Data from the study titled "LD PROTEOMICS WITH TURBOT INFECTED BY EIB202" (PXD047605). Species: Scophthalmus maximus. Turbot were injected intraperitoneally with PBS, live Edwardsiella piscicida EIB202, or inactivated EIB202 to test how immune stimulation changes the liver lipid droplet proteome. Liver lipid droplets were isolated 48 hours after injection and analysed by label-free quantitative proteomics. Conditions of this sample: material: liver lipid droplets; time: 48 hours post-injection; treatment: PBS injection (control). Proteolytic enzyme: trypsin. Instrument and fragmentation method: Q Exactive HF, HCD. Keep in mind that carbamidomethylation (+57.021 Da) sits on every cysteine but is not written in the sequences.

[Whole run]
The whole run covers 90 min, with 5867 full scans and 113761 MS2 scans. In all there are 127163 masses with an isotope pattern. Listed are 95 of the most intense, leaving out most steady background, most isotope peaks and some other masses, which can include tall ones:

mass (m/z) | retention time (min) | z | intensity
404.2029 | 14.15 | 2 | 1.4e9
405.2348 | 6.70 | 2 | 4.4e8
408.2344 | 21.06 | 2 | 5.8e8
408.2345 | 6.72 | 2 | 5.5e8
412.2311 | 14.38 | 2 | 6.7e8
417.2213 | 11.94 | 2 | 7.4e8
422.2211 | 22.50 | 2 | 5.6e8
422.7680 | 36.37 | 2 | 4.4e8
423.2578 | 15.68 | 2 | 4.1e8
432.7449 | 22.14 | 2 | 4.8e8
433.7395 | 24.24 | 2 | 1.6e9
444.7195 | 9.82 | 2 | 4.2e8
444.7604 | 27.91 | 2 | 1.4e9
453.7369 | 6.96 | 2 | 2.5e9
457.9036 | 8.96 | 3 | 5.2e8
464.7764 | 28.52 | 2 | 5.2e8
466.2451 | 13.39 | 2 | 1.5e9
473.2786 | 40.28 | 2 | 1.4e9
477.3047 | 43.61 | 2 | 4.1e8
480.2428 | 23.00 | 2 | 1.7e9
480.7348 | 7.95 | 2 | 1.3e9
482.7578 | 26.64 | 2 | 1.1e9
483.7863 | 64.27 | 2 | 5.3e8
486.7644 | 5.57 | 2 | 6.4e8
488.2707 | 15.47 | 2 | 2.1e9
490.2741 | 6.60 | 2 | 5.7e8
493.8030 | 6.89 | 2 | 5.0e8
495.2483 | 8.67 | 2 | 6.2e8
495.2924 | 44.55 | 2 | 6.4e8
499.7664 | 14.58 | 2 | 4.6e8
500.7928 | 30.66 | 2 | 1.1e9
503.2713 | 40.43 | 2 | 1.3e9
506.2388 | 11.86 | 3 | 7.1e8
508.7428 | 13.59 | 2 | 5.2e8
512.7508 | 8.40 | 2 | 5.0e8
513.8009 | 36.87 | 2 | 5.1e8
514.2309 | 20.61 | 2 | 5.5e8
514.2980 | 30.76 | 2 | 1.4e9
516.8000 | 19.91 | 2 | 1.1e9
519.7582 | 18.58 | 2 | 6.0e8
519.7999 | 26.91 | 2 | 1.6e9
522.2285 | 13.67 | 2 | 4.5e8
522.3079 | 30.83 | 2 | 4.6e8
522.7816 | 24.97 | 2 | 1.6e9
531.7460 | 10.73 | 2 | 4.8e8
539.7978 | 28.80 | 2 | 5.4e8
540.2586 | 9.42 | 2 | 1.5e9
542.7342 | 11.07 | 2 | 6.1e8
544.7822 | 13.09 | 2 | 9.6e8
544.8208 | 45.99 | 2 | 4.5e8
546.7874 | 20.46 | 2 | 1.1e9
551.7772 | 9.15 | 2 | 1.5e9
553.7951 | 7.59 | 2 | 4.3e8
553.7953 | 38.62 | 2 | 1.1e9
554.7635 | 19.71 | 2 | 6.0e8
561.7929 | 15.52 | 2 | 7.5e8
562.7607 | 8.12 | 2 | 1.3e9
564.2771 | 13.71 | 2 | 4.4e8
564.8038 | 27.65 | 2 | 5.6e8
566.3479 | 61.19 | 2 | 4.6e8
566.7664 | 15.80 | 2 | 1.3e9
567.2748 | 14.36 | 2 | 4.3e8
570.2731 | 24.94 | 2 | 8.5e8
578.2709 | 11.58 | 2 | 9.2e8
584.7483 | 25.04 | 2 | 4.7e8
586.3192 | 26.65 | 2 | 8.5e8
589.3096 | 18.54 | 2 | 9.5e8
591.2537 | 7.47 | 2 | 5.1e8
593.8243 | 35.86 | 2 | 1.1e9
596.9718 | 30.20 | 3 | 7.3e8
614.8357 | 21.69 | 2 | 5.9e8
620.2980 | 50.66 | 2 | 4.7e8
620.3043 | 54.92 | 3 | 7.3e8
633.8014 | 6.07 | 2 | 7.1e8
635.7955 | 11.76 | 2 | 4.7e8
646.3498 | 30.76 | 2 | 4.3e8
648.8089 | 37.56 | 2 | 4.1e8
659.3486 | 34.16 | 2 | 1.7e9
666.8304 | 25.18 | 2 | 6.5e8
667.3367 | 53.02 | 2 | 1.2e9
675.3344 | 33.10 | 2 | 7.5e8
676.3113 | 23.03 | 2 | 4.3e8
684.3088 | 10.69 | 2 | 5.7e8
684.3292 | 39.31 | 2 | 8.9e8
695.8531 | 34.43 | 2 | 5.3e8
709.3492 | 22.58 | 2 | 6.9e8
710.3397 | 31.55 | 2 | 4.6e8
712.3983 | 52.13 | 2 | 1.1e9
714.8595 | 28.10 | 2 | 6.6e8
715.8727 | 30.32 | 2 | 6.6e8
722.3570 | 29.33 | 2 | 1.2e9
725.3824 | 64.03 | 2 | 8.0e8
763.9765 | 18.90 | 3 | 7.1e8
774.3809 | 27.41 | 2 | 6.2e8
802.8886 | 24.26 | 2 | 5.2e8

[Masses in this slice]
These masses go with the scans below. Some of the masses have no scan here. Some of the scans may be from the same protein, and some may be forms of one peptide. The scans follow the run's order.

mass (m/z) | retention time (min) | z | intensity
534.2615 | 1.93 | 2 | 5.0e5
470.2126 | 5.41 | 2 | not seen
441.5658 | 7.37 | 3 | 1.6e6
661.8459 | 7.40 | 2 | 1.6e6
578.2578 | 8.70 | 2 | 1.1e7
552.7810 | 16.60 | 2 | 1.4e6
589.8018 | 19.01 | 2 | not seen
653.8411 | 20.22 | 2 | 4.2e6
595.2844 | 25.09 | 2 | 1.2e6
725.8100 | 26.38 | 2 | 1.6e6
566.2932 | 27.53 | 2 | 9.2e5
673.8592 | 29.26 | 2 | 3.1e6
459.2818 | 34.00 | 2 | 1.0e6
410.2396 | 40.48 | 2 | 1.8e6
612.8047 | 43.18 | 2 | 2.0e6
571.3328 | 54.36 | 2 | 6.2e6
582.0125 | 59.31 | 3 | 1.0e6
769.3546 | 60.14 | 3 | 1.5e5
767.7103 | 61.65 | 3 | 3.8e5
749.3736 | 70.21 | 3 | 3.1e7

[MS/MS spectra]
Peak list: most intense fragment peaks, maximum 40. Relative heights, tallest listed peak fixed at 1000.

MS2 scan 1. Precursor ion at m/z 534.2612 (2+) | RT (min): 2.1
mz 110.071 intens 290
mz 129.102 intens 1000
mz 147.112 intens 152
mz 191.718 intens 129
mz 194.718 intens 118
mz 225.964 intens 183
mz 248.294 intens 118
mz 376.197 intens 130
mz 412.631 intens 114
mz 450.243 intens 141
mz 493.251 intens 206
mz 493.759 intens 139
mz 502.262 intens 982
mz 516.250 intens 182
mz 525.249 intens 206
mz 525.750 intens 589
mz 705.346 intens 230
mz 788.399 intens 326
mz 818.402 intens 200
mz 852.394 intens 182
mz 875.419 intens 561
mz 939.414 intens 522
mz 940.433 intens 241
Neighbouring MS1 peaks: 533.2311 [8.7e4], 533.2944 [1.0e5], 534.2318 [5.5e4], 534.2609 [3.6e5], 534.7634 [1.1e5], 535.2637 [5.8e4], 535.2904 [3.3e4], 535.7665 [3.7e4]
Peptide: KSM[Oxidation]ESINSR
Match confidence: very likely, 90%
Runners-up: none found
Peaks accounted for: y3 376.197, parent-CH4SO^2 502.262, parent-H2O^2 525.249, parent-NH3^2 525.750, y6 705.346, y7 852.394, y8-CH4SO 875.419, y8 939.414

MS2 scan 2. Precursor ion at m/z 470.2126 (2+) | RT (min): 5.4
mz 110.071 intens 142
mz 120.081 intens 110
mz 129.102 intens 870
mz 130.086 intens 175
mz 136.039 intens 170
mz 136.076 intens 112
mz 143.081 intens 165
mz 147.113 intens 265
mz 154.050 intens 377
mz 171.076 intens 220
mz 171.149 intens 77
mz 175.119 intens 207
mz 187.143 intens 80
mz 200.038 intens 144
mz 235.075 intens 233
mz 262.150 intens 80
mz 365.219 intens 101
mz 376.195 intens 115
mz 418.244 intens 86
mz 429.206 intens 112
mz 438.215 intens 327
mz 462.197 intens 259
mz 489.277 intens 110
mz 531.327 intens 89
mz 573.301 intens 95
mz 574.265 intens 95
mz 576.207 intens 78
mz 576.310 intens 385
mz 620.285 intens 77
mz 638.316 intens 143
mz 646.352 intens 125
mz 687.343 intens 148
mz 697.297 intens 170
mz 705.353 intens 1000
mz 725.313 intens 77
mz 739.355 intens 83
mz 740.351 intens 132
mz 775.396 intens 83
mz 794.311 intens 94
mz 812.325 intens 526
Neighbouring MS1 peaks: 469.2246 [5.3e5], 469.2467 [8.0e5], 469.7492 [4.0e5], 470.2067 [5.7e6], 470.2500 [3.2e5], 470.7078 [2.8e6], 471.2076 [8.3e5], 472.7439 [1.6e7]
Peptide: SM[Oxidation]ESINSR
Match confidence: near certain, 99%
Runners-up: none found
Peaks accounted for: b2-CH4SO 171.076, y1 175.119, b2 235.075, y2 262.150, y3 376.195, parent-CH4SO^2 438.215, y4 489.277, y5 576.310, y6-H2O 687.343, y6 705.353
Probable second peptide in the scan: MKDEQEDIDRK, 3+, precursor 469.56. Ions: y1 147.113, y3 418.244, y4 531.327, y5 646.352, y6 775.396

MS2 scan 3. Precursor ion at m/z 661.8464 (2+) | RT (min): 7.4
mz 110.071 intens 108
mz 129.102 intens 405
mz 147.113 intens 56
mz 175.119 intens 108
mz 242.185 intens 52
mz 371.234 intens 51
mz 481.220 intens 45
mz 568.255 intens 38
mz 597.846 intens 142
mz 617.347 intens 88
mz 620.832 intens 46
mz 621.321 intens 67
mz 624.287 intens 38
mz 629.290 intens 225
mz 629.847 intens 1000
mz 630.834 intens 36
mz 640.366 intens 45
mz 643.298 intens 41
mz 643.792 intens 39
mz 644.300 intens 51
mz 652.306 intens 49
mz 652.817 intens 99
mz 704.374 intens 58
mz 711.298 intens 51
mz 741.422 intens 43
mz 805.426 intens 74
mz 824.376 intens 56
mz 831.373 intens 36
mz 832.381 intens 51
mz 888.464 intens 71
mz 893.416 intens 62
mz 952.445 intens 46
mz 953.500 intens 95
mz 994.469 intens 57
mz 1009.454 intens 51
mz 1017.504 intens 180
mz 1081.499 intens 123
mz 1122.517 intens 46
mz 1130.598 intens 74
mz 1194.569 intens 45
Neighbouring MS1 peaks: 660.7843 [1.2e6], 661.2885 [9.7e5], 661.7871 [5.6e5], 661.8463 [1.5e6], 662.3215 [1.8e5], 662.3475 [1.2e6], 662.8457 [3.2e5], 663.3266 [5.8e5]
Peptide: KIEM[Oxidation]TSPVVM[Oxidation]R
Match confidence: near certain, 99%
Runners-up: none found
Peaks accounted for: y1 175.119, b2 242.185, b3 371.234, y5 617.347, parent-CH4SO^2 629.847, y6 704.374, y7-CH4SO 741.422, y7 805.426, y8-CH4SO 888.464, y8 952.445, y9-CH4SO 1017.504, y9 1081.499, y10 1194.569

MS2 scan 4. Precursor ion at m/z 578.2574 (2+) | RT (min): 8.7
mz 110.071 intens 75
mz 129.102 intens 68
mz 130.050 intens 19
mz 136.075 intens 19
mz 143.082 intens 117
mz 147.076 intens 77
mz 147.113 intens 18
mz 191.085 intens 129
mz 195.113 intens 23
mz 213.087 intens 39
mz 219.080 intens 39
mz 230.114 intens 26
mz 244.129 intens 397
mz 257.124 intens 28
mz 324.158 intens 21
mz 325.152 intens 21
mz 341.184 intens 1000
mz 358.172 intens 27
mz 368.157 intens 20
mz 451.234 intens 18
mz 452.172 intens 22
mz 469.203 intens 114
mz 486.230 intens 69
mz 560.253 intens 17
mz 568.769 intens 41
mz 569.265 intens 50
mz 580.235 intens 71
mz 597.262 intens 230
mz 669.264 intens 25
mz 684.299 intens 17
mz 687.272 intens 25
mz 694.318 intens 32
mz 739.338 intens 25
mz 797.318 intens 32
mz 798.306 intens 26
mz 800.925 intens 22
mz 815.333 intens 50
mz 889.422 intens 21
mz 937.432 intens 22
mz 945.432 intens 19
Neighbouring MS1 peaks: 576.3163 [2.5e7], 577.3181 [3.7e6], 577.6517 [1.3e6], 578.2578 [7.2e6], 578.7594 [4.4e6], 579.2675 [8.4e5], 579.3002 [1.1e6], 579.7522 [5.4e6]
Peptide: SMPDQQQPPQ
Match confidence: near certain, 99%
Runners-up: none found
Peaks accounted for: y1-NH3 130.050, y1 147.076, a2 191.085, int(PP) 195.113, int(PD) 213.087, b2 219.080, y2 244.129, int(QQ) 257.124, y3-NH3 324.158, y3 341.184, int(PDQQ) 469.203, int(PDQQQ) 597.262, b6-H2O 669.264, b6 687.272, int(PDQQQP) 694.318, b7-H2O 797.318, b7-NH3 798.306, b7 815.333, y8 937.432

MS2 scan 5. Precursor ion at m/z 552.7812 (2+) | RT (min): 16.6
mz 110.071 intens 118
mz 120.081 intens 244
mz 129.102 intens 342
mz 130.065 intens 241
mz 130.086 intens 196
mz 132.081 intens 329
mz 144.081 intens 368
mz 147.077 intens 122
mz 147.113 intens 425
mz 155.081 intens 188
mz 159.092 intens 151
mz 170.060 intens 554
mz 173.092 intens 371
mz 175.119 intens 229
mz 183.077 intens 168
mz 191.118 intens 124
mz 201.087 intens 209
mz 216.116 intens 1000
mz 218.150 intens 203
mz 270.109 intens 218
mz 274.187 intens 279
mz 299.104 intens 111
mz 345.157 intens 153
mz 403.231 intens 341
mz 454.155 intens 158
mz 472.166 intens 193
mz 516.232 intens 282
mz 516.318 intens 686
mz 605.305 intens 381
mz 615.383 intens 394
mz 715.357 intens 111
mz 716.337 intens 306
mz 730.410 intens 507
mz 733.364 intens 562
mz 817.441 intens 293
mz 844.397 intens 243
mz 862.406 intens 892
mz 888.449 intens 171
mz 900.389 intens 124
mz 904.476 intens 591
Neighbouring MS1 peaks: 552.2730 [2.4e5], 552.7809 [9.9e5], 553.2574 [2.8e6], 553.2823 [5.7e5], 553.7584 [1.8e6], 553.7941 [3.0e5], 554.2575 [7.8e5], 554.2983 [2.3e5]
Peptide: EASSDVIEVR
Match confidence: near certain, 99%
Runners-up: none found
Peaks accounted for: a2 173.092, y1 175.119, b2-H2O 183.077, b2 201.087, b3-H2O 270.109, y2 274.187, y3 403.231, b5-H2O 472.166, y4 516.318, y5 615.383, y6 730.410, y7 817.441, y8 904.476

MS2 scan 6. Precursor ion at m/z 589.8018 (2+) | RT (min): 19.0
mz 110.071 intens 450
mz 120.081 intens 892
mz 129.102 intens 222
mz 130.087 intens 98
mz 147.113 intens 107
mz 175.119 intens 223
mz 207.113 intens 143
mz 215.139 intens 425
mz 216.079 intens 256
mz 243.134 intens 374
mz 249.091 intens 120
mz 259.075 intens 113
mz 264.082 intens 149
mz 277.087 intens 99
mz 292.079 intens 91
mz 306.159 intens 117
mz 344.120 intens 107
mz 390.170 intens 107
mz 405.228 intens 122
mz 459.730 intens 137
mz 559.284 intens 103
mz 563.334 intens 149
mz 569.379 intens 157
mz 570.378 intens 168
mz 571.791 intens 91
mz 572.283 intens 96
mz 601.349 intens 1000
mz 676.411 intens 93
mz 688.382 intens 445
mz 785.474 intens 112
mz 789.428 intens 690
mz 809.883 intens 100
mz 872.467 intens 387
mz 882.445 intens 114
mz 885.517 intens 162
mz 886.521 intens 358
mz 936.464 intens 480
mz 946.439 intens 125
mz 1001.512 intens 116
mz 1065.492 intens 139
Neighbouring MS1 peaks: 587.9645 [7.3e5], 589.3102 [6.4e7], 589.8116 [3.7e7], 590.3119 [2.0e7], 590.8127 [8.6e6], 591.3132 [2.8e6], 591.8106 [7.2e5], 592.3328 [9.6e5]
Peptide: IEM[Oxidation]TSPVVMR
Match confidence: near certain, 99%
Runners-up: none found
Peaks accounted for: y1 175.119, a2 215.139, b2 243.134, int(M[Oxidation]T) 249.091, int(EM[Oxidation]-H2O) 259.075, int(EM[Oxidation]) 277.087, y2 306.159, b3 390.170, y3 405.228, y8-H2O^2 459.730, y5 601.349, y6 688.382, y7 789.428, y8-CH4SO 872.467, y8 936.464, y9-CH4SO 1001.512

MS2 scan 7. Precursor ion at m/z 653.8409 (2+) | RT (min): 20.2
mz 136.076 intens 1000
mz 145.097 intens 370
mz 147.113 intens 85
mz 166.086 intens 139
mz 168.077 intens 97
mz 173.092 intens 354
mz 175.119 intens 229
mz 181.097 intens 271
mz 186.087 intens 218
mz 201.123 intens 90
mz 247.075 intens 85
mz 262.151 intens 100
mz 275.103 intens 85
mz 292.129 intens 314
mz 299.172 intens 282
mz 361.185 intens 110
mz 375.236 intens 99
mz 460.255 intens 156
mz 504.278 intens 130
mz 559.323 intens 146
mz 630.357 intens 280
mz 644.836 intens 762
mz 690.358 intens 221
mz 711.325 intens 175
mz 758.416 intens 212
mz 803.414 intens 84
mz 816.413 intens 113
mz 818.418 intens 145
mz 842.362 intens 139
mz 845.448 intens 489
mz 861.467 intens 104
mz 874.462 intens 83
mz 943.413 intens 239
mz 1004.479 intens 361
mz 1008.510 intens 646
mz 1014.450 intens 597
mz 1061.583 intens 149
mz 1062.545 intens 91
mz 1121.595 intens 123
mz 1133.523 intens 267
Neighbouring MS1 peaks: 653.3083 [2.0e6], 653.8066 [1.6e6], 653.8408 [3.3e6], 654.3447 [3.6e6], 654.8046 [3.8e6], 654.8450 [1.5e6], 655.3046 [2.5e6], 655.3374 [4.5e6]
Peptide: QGIYSQAVVADR
Match confidence: near certain, 99%
Runners-up: none found
Peaks accounted for: imm(Y) 136.076, b2-H2O 168.077, y1 175.119, b2 186.087, b3 299.172, y3 361.185, y4 460.255, y5 559.323, y6 630.357, parent-H2O^2 644.836, y7 758.416, y8 845.448, y9 1008.510, y10 1121.595
Probable second peptide in the scan: TAEGEQWELSR, 2+, precursor 653.31. Ions: b2 173.092, y2 262.151, y3 375.236, y4 504.278, y5 690.358, y6 818.418, y8 1004.479, y9 1133.523

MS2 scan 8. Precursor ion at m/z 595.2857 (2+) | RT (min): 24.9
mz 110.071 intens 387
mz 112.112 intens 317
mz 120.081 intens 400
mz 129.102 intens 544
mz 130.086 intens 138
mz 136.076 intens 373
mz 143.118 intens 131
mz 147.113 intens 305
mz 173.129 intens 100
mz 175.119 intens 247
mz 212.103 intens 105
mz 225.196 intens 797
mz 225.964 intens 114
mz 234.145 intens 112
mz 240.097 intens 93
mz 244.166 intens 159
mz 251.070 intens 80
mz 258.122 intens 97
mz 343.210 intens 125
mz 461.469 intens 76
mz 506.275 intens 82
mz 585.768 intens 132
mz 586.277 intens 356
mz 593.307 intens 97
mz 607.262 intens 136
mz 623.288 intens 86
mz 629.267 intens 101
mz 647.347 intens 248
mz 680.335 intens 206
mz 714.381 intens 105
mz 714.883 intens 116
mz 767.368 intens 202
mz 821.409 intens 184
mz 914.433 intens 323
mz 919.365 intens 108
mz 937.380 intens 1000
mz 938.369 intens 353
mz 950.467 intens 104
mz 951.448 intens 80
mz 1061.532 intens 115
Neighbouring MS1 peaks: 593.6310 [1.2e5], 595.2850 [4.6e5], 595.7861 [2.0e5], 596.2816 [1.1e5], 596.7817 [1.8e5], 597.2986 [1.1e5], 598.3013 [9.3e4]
Peptide: QFFSSSYPAR
Match confidence: near certain, 99%
Runners-up: none found
Peaks accounted for: imm(F) 120.081, imm(Y) 136.076, y1 175.119, b2-H2O 258.122, y3 343.210, y4 506.275, parent-H2O^2 586.277, y5 593.307, y6 680.335, y7 767.368, y8 914.433

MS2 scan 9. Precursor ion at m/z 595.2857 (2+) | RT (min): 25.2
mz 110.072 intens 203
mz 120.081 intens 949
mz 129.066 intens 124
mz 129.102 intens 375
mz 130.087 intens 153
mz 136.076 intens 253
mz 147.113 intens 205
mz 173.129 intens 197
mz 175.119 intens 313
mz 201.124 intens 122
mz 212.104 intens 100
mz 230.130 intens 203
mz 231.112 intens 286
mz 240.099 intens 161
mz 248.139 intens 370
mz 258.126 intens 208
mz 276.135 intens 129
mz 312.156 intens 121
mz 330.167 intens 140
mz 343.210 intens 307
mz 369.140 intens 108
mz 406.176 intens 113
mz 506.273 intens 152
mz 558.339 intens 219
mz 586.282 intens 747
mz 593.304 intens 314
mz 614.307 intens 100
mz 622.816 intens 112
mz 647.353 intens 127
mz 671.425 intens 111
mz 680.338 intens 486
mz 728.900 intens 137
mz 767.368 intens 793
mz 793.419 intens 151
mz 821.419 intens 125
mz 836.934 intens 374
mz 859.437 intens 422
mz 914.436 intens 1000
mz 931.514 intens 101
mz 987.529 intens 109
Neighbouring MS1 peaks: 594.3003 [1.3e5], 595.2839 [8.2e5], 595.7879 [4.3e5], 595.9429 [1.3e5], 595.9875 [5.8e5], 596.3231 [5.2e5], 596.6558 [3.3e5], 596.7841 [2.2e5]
The same precursor as scan 8 and at about the same time. Shared peaks include that scan's y1, y3, y4, y5, y6, y7 and y8.
Peptide: QFFSSSYPAR
Match confidence: near certain, 99%
Runners-up: none found
Peaks accounted for: imm(F) 120.081, imm(Y) 136.076, y1 175.119, a2 248.139, b2-H2O 258.126, b2 276.135, y3 343.210, b3-NH3 406.176, y4 506.273, parent-H2O^2 586.282, y5 593.304, y6 680.338, y7 767.368, y8 914.436

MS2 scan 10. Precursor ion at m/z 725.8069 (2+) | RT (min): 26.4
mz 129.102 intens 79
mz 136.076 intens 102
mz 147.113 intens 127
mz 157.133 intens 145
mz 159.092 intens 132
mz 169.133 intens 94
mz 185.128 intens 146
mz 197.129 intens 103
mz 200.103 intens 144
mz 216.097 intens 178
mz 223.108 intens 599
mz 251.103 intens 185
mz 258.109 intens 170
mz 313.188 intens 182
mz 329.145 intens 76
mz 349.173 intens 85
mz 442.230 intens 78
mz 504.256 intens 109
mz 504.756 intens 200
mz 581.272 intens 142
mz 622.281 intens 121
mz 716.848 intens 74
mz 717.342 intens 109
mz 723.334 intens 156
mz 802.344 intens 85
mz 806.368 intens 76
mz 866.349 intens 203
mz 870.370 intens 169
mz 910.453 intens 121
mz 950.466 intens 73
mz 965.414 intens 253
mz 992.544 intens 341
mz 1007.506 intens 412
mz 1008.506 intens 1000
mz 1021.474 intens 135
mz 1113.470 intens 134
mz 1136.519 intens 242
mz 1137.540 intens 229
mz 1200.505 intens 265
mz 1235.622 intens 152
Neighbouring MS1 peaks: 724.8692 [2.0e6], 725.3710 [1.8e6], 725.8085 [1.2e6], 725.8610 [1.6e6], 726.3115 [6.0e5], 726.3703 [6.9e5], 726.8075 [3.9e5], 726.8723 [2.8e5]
Peptide: SYSGWM[Oxidation]TCLSDK
Match confidence: very likely, 90%
Runners-up: none found
Peaks accounted for: y1-H2O 129.102, imm(Y) 136.076, y1 147.113, imm(W) 159.092, a2 223.108, b2 251.103, y3 349.173, y5 622.281, y6 723.334, y7-CH4SO 806.368, y7 870.370, y9 1113.470, y10 1200.505

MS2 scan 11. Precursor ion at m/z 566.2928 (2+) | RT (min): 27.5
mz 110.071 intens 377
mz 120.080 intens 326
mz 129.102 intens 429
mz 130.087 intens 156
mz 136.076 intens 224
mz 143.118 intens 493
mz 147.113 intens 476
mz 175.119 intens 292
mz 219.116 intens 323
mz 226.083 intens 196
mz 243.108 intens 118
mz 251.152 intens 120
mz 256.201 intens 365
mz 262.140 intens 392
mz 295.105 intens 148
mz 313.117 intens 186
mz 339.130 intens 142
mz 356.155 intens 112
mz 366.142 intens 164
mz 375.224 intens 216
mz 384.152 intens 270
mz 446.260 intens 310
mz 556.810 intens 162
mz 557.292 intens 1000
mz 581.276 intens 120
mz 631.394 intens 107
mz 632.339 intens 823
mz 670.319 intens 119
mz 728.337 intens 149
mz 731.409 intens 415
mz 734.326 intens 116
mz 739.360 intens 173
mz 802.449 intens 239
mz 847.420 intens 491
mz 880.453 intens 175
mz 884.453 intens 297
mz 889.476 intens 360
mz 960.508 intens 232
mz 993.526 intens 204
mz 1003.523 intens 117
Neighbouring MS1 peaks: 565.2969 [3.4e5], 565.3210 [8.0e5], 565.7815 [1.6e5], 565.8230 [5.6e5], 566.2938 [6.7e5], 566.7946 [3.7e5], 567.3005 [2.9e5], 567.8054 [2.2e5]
Peptide: QNSAVWALDK
Match confidence: near certain, 99%
Runners-up: none found
Peaks accounted for: y1-H2O 129.102, y1-NH3 130.087, y1 147.113, b2-NH3 226.083, b2 243.108, y2 262.140, b3-NH3 313.117, y3 375.224, b4-NH3 384.152, y4 446.260, parent-H2O^2 557.292, y5 632.339, y6 731.409, b7-H2O 739.360, y7 802.449, y8 889.476, y9 1003.523

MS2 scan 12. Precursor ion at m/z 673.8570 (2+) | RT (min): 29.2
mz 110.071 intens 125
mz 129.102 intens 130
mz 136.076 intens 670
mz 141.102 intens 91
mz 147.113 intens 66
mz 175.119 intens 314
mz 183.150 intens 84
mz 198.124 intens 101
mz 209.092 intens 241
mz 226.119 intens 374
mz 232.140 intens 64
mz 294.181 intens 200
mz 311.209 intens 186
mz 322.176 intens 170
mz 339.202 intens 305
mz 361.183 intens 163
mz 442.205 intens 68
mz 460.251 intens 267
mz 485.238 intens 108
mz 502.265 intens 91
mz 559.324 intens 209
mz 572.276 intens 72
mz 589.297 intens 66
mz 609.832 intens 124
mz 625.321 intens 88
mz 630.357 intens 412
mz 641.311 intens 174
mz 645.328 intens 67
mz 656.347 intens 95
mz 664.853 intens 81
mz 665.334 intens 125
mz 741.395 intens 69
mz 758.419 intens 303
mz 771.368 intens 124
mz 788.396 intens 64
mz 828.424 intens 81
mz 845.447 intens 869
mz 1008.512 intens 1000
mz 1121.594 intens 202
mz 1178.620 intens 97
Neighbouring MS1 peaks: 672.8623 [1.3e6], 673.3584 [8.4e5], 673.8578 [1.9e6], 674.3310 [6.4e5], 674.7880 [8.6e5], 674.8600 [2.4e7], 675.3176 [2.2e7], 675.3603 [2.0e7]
Peptide: AIGPYSQAVVADR
Match confidence: near certain, 99%
Runners-up: none found
Peaks accounted for: imm(Y) 136.076, y1 175.119, a4 311.209, b4 339.202, y3 361.183, y4 460.251, b5 502.265, y5 559.324, b6 589.297, y6 630.357, parent-H2O^2 664.853, y7-NH3 741.395, y7 758.419, b8-NH3 771.368, b8 788.396, y8-NH3 828.424, y8 845.447, y9 1008.512

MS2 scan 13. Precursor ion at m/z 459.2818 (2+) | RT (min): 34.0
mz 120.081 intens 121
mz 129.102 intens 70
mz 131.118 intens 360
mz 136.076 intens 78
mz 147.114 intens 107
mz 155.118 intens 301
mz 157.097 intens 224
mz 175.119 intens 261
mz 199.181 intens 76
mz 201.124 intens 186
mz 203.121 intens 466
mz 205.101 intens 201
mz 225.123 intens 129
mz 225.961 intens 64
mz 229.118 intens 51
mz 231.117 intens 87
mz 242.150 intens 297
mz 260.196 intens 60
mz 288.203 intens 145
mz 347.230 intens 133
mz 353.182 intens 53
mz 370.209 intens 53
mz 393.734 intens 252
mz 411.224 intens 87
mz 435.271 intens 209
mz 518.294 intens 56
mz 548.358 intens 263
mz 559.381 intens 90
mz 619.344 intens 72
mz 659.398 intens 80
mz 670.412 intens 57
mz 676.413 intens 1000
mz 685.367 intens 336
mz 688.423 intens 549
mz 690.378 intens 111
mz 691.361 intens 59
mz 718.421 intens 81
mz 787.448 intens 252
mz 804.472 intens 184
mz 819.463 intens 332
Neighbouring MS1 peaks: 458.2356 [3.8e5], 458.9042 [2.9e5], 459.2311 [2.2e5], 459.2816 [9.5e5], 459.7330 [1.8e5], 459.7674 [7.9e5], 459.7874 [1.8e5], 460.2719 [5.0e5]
Peptide: LQQLFIR
Match confidence: near certain, 99%
Runners-up: none found
Peaks accounted for: imm(F) 120.081, y1 175.119, b2-NH3 225.123, b2 242.150, y2 288.203, b3-NH3 353.182, b3 370.209, y3 435.271, y4 548.358, y5 676.413, y6-NH3 787.448, y6 804.472
Probable second peptide in the scan: VMEVISIK, 2+, precursor 459.77. Ions: y1 147.114, b2 231.117, y2 260.196, y3 347.230, y5 559.381, y6 688.423, y7 819.463

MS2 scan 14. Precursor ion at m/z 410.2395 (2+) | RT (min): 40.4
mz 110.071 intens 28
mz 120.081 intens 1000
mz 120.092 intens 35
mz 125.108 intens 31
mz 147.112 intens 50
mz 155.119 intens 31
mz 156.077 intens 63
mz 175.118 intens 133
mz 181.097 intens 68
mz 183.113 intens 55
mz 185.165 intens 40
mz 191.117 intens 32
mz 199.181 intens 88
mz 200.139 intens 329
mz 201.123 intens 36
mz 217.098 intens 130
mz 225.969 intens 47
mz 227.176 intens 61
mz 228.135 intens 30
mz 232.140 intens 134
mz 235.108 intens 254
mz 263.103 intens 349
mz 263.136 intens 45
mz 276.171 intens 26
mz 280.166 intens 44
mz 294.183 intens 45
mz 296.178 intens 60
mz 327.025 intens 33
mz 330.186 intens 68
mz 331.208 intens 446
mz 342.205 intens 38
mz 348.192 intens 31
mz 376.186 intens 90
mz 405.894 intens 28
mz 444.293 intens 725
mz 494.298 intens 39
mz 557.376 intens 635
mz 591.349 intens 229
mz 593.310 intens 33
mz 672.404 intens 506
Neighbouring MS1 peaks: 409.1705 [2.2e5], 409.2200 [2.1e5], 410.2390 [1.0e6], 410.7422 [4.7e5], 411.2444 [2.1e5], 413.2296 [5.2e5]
Peptide: FDILVGR
Match confidence: near certain, 99%
Runners-up: none found
Peaks accounted for: imm(F) 120.081, y1 175.118, int(IL-CO) 199.181, int(IL) 227.176, y2 232.140, a2 235.108, b2 263.103, y3 331.208, a3 348.192, b3 376.186, y4 444.293, y5 557.376, y6 672.404

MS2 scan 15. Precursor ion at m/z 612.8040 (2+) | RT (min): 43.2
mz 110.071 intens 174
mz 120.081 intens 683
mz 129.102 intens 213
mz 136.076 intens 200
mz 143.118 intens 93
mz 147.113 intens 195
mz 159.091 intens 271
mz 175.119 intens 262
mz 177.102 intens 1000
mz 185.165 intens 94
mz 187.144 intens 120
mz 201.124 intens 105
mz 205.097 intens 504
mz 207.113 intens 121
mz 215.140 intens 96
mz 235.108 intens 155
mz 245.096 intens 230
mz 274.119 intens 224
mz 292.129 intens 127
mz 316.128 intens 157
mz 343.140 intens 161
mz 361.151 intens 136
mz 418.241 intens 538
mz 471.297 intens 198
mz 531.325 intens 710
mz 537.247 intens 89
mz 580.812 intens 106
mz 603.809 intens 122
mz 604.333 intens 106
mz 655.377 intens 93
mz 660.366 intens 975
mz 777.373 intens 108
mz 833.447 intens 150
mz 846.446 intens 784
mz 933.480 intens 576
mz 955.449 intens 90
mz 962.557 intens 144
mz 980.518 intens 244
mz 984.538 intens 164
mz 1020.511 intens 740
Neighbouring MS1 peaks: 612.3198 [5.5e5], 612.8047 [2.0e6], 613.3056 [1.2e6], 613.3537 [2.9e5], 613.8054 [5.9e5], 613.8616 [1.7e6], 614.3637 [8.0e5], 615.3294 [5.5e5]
Peptide: GFSSWELGSVR
Match confidence: near certain, 99%
Runners-up: none found
Peaks accounted for: imm(F) 120.081, imm(W) 159.091, y1 175.119, a2 177.102, b2 205.097, int(FS-CO) 207.113, int(FS) 235.108, b3-H2O 274.119, b3 292.129, int(WE) 316.128, b4-H2O 361.151, y4 418.241, y5 531.325, y6 660.366, y7 846.446, y8 933.480, y9 1020.511

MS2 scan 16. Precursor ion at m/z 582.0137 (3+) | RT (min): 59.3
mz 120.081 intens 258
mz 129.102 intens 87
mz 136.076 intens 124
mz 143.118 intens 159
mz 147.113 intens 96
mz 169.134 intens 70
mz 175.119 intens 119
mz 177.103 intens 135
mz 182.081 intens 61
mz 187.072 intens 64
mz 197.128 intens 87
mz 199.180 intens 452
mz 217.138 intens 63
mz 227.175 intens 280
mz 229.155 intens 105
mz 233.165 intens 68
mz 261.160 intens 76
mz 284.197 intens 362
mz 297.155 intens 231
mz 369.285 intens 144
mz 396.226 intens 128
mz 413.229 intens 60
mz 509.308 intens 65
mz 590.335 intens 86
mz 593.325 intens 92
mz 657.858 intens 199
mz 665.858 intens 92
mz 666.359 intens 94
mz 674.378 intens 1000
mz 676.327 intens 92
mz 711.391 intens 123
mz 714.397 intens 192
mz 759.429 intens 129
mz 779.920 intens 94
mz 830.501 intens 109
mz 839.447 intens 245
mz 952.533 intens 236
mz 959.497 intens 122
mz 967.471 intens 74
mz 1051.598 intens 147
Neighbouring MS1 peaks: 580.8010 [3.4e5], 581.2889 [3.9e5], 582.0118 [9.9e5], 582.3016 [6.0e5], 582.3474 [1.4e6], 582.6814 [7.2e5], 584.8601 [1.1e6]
Peptide: LLGIPAQVLQQGLTHR
Match confidence: near certain, 99%
Runners-up: none found
Peaks accounted for: y1 175.119, a2 199.180, b2 227.175, b3 284.197, int(PAQ) 297.155, int(PAQV) 396.226, y3 413.229, int(PAQVL) 509.308, y10^2 590.335, y12^2 674.378, y6 711.391, y14^2 759.429, y7 839.447, y8 952.533, y9 1051.598

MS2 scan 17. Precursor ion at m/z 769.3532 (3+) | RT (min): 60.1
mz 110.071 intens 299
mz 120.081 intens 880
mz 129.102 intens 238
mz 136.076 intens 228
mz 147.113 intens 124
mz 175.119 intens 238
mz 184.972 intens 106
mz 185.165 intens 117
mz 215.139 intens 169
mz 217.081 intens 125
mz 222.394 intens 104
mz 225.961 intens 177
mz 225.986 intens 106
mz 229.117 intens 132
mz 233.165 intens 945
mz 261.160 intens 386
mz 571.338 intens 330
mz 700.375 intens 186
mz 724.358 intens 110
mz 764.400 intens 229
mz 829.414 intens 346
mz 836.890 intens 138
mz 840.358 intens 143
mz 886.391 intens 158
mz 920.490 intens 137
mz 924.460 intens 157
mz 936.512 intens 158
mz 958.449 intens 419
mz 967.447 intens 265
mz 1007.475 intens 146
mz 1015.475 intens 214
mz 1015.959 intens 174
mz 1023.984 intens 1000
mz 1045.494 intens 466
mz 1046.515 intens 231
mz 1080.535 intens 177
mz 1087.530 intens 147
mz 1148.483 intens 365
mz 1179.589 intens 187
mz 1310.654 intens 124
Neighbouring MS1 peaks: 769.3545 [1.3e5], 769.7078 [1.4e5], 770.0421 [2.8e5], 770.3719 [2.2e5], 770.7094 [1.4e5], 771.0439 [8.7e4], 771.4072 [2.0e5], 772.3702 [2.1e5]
Peptide: VYHGWNEFDISEEEPLWR
Match confidence: near certain, 99%
Runners-up: none found
Peaks accounted for: imm(H) 110.071, imm(F) 120.081, imm(Y) 136.076, y1 175.119, b4^2 229.117, y4 571.338, y5 700.375, y6 829.414, b7 886.391, y7 958.449, y8 1045.494, b9 1148.483

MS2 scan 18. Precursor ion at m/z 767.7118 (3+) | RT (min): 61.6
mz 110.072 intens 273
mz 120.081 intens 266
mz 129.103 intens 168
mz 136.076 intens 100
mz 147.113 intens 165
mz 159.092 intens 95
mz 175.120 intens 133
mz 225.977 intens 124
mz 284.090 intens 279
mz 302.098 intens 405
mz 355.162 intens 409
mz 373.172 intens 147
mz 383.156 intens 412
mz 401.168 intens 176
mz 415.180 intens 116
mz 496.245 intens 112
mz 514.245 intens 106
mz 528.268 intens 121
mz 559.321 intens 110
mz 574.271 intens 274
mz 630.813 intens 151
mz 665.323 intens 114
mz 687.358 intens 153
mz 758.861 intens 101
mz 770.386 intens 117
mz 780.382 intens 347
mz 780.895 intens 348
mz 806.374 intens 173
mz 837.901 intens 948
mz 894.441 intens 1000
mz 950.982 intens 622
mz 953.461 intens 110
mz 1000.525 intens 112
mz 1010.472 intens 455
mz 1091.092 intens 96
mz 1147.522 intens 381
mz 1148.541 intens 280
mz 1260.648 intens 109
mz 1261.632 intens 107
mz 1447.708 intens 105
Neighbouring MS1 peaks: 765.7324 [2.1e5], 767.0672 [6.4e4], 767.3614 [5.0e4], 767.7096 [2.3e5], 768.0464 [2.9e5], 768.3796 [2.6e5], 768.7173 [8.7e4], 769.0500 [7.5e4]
Peptide: EGDVLLDGEIIHGFSCPSISR
Match confidence: near certain, 99%
Runners-up: none found
Peaks accounted for: imm(H) 110.072, imm(F) 120.081, y1 175.120, b3-H2O 284.090, b3 302.098, a4 373.172, b4-H2O 383.156, b4 401.168, int(LDGE) 415.180, b5-H2O 496.245, b5 514.245, y5 559.321, y10^2 574.271, y11^2 630.813, y12^2 687.358, y14^2 780.382, y7 806.374, y15^2 837.901, y16^2 894.441, y17^2 950.982, y8 953.461, y18^2 1000.525, y9 1010.472, y10 1147.522

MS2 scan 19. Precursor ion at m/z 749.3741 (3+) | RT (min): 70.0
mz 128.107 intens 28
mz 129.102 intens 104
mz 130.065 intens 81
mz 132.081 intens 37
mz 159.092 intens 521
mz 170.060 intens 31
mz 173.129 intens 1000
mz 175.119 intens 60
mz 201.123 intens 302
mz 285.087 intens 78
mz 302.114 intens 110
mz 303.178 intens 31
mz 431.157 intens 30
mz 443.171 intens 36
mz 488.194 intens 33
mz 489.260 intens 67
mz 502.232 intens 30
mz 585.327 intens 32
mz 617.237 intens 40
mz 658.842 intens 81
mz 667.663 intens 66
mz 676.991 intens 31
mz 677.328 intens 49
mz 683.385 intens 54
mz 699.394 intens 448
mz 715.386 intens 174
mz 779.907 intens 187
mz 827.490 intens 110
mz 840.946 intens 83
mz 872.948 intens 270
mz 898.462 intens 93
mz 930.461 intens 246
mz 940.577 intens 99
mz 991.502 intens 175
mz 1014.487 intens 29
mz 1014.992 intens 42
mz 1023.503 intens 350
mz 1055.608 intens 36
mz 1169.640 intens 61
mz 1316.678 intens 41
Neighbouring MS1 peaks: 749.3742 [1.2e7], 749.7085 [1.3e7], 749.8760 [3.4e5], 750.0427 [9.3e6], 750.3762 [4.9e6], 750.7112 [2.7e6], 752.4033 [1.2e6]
Peptide: unknown

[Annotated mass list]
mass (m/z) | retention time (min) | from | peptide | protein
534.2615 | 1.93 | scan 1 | KSM[Oxidation]ESINSR | Large ribosomal subunit protein eL30 (A0A2U9CY32)
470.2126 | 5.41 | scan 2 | SM[Oxidation]ESINSR | Large ribosomal subunit protein eL30 (A0A2U9CY32)
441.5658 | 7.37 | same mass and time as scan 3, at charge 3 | KIEM[Oxidation]TSPVVM[Oxidation]R | Heme-binding protein 2-like (A0A6A4SHY0)
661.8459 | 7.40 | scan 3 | KIEM[Oxidation]TSPVVM[Oxidation]R | Heme-binding protein 2-like (A0A6A4SHY0)
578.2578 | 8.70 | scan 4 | SMPDQQQPPQ | Large ribosomal subunit protein eL30 (A0A2U9CY32)
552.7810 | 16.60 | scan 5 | EASSDVIEVR | Uncharacterized protein (A0A6A4SGX0)
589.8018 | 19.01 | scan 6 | IEM[Oxidation]TSPVVMR | Heme-binding protein 2-like (A0A6A4SHY0)
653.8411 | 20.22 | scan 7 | QGIYSQAVVADR | a variant or close relative of Large ribosomal subunit protein eL30 (A0A2U9CY32)
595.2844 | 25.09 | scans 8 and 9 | QFFSSSYPAR | a variant or close relative of Large ribosomal subunit protein eL30 (A0A2U9CY32)
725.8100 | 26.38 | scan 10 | SYSGWM[Oxidation]TCLSDK | Heme-binding protein 2-like (A0A6A4SHY0)
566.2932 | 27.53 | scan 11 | QNSAVWALDK | Uncharacterized protein (A0A6A4SGX0)
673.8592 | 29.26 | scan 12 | AIGPYSQAVVADR | Large ribosomal subunit protein eL30 (A0A2U9CY32)
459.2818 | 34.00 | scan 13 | LQQLFIR | Uncharacterized protein (A0A6A4SGX0)
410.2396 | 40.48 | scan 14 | FDILVGR | Uncharacterized protein (A0A6A4SGX0)
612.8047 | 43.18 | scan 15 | GFSSWELGSVR | Uncharacterized protein (A0A6A4SGX0)
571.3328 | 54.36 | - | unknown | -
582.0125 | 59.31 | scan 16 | LLGIPAQVLQQGLTHR | Uncharacterized protein (A0A6A4SGX0)
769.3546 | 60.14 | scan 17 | VYHGWNEFDISEEEPLWR | Calcium-transporting ATPase (A0A2U9CJ10)
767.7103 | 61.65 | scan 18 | EGDVLLDGEIIHGFSCPSISR | Calcium-transporting ATPase (A0A2U9CJ10)
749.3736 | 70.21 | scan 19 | unknown | -

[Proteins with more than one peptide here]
- Scans 1, 2, 4, 7, 8, 9 and 12: 6 peptides of Large ribosomal subunit protein eL30 (SMAX5B_015573, A0A2U9CY32) or of its close relatives.
- Scans 3, 6 and 10: 3 peptides of Heme-binding protein 2-like (F2P81_015127, A0A6A4SHY0). These scans cover residues 87-97 and 146-157 of its 679 residues.
- Scans 5, 11, 13, 14, 15 and 16: 6 peptides of Uncharacterized protein (F2P81_016013, A0A6A4SGX0). These scans cover residues 310-325, 409-415, 1202-1212, 1245-1254, 1469-1478 and 1652-1658 of its 1755 residues.
- Scans 17 and 18: 2 peptides of Calcium-transporting ATPase (SMAX5B_011078, A0A2U9CJ10). These scans cover residues 60-77 and 396-416 of its 960 residues.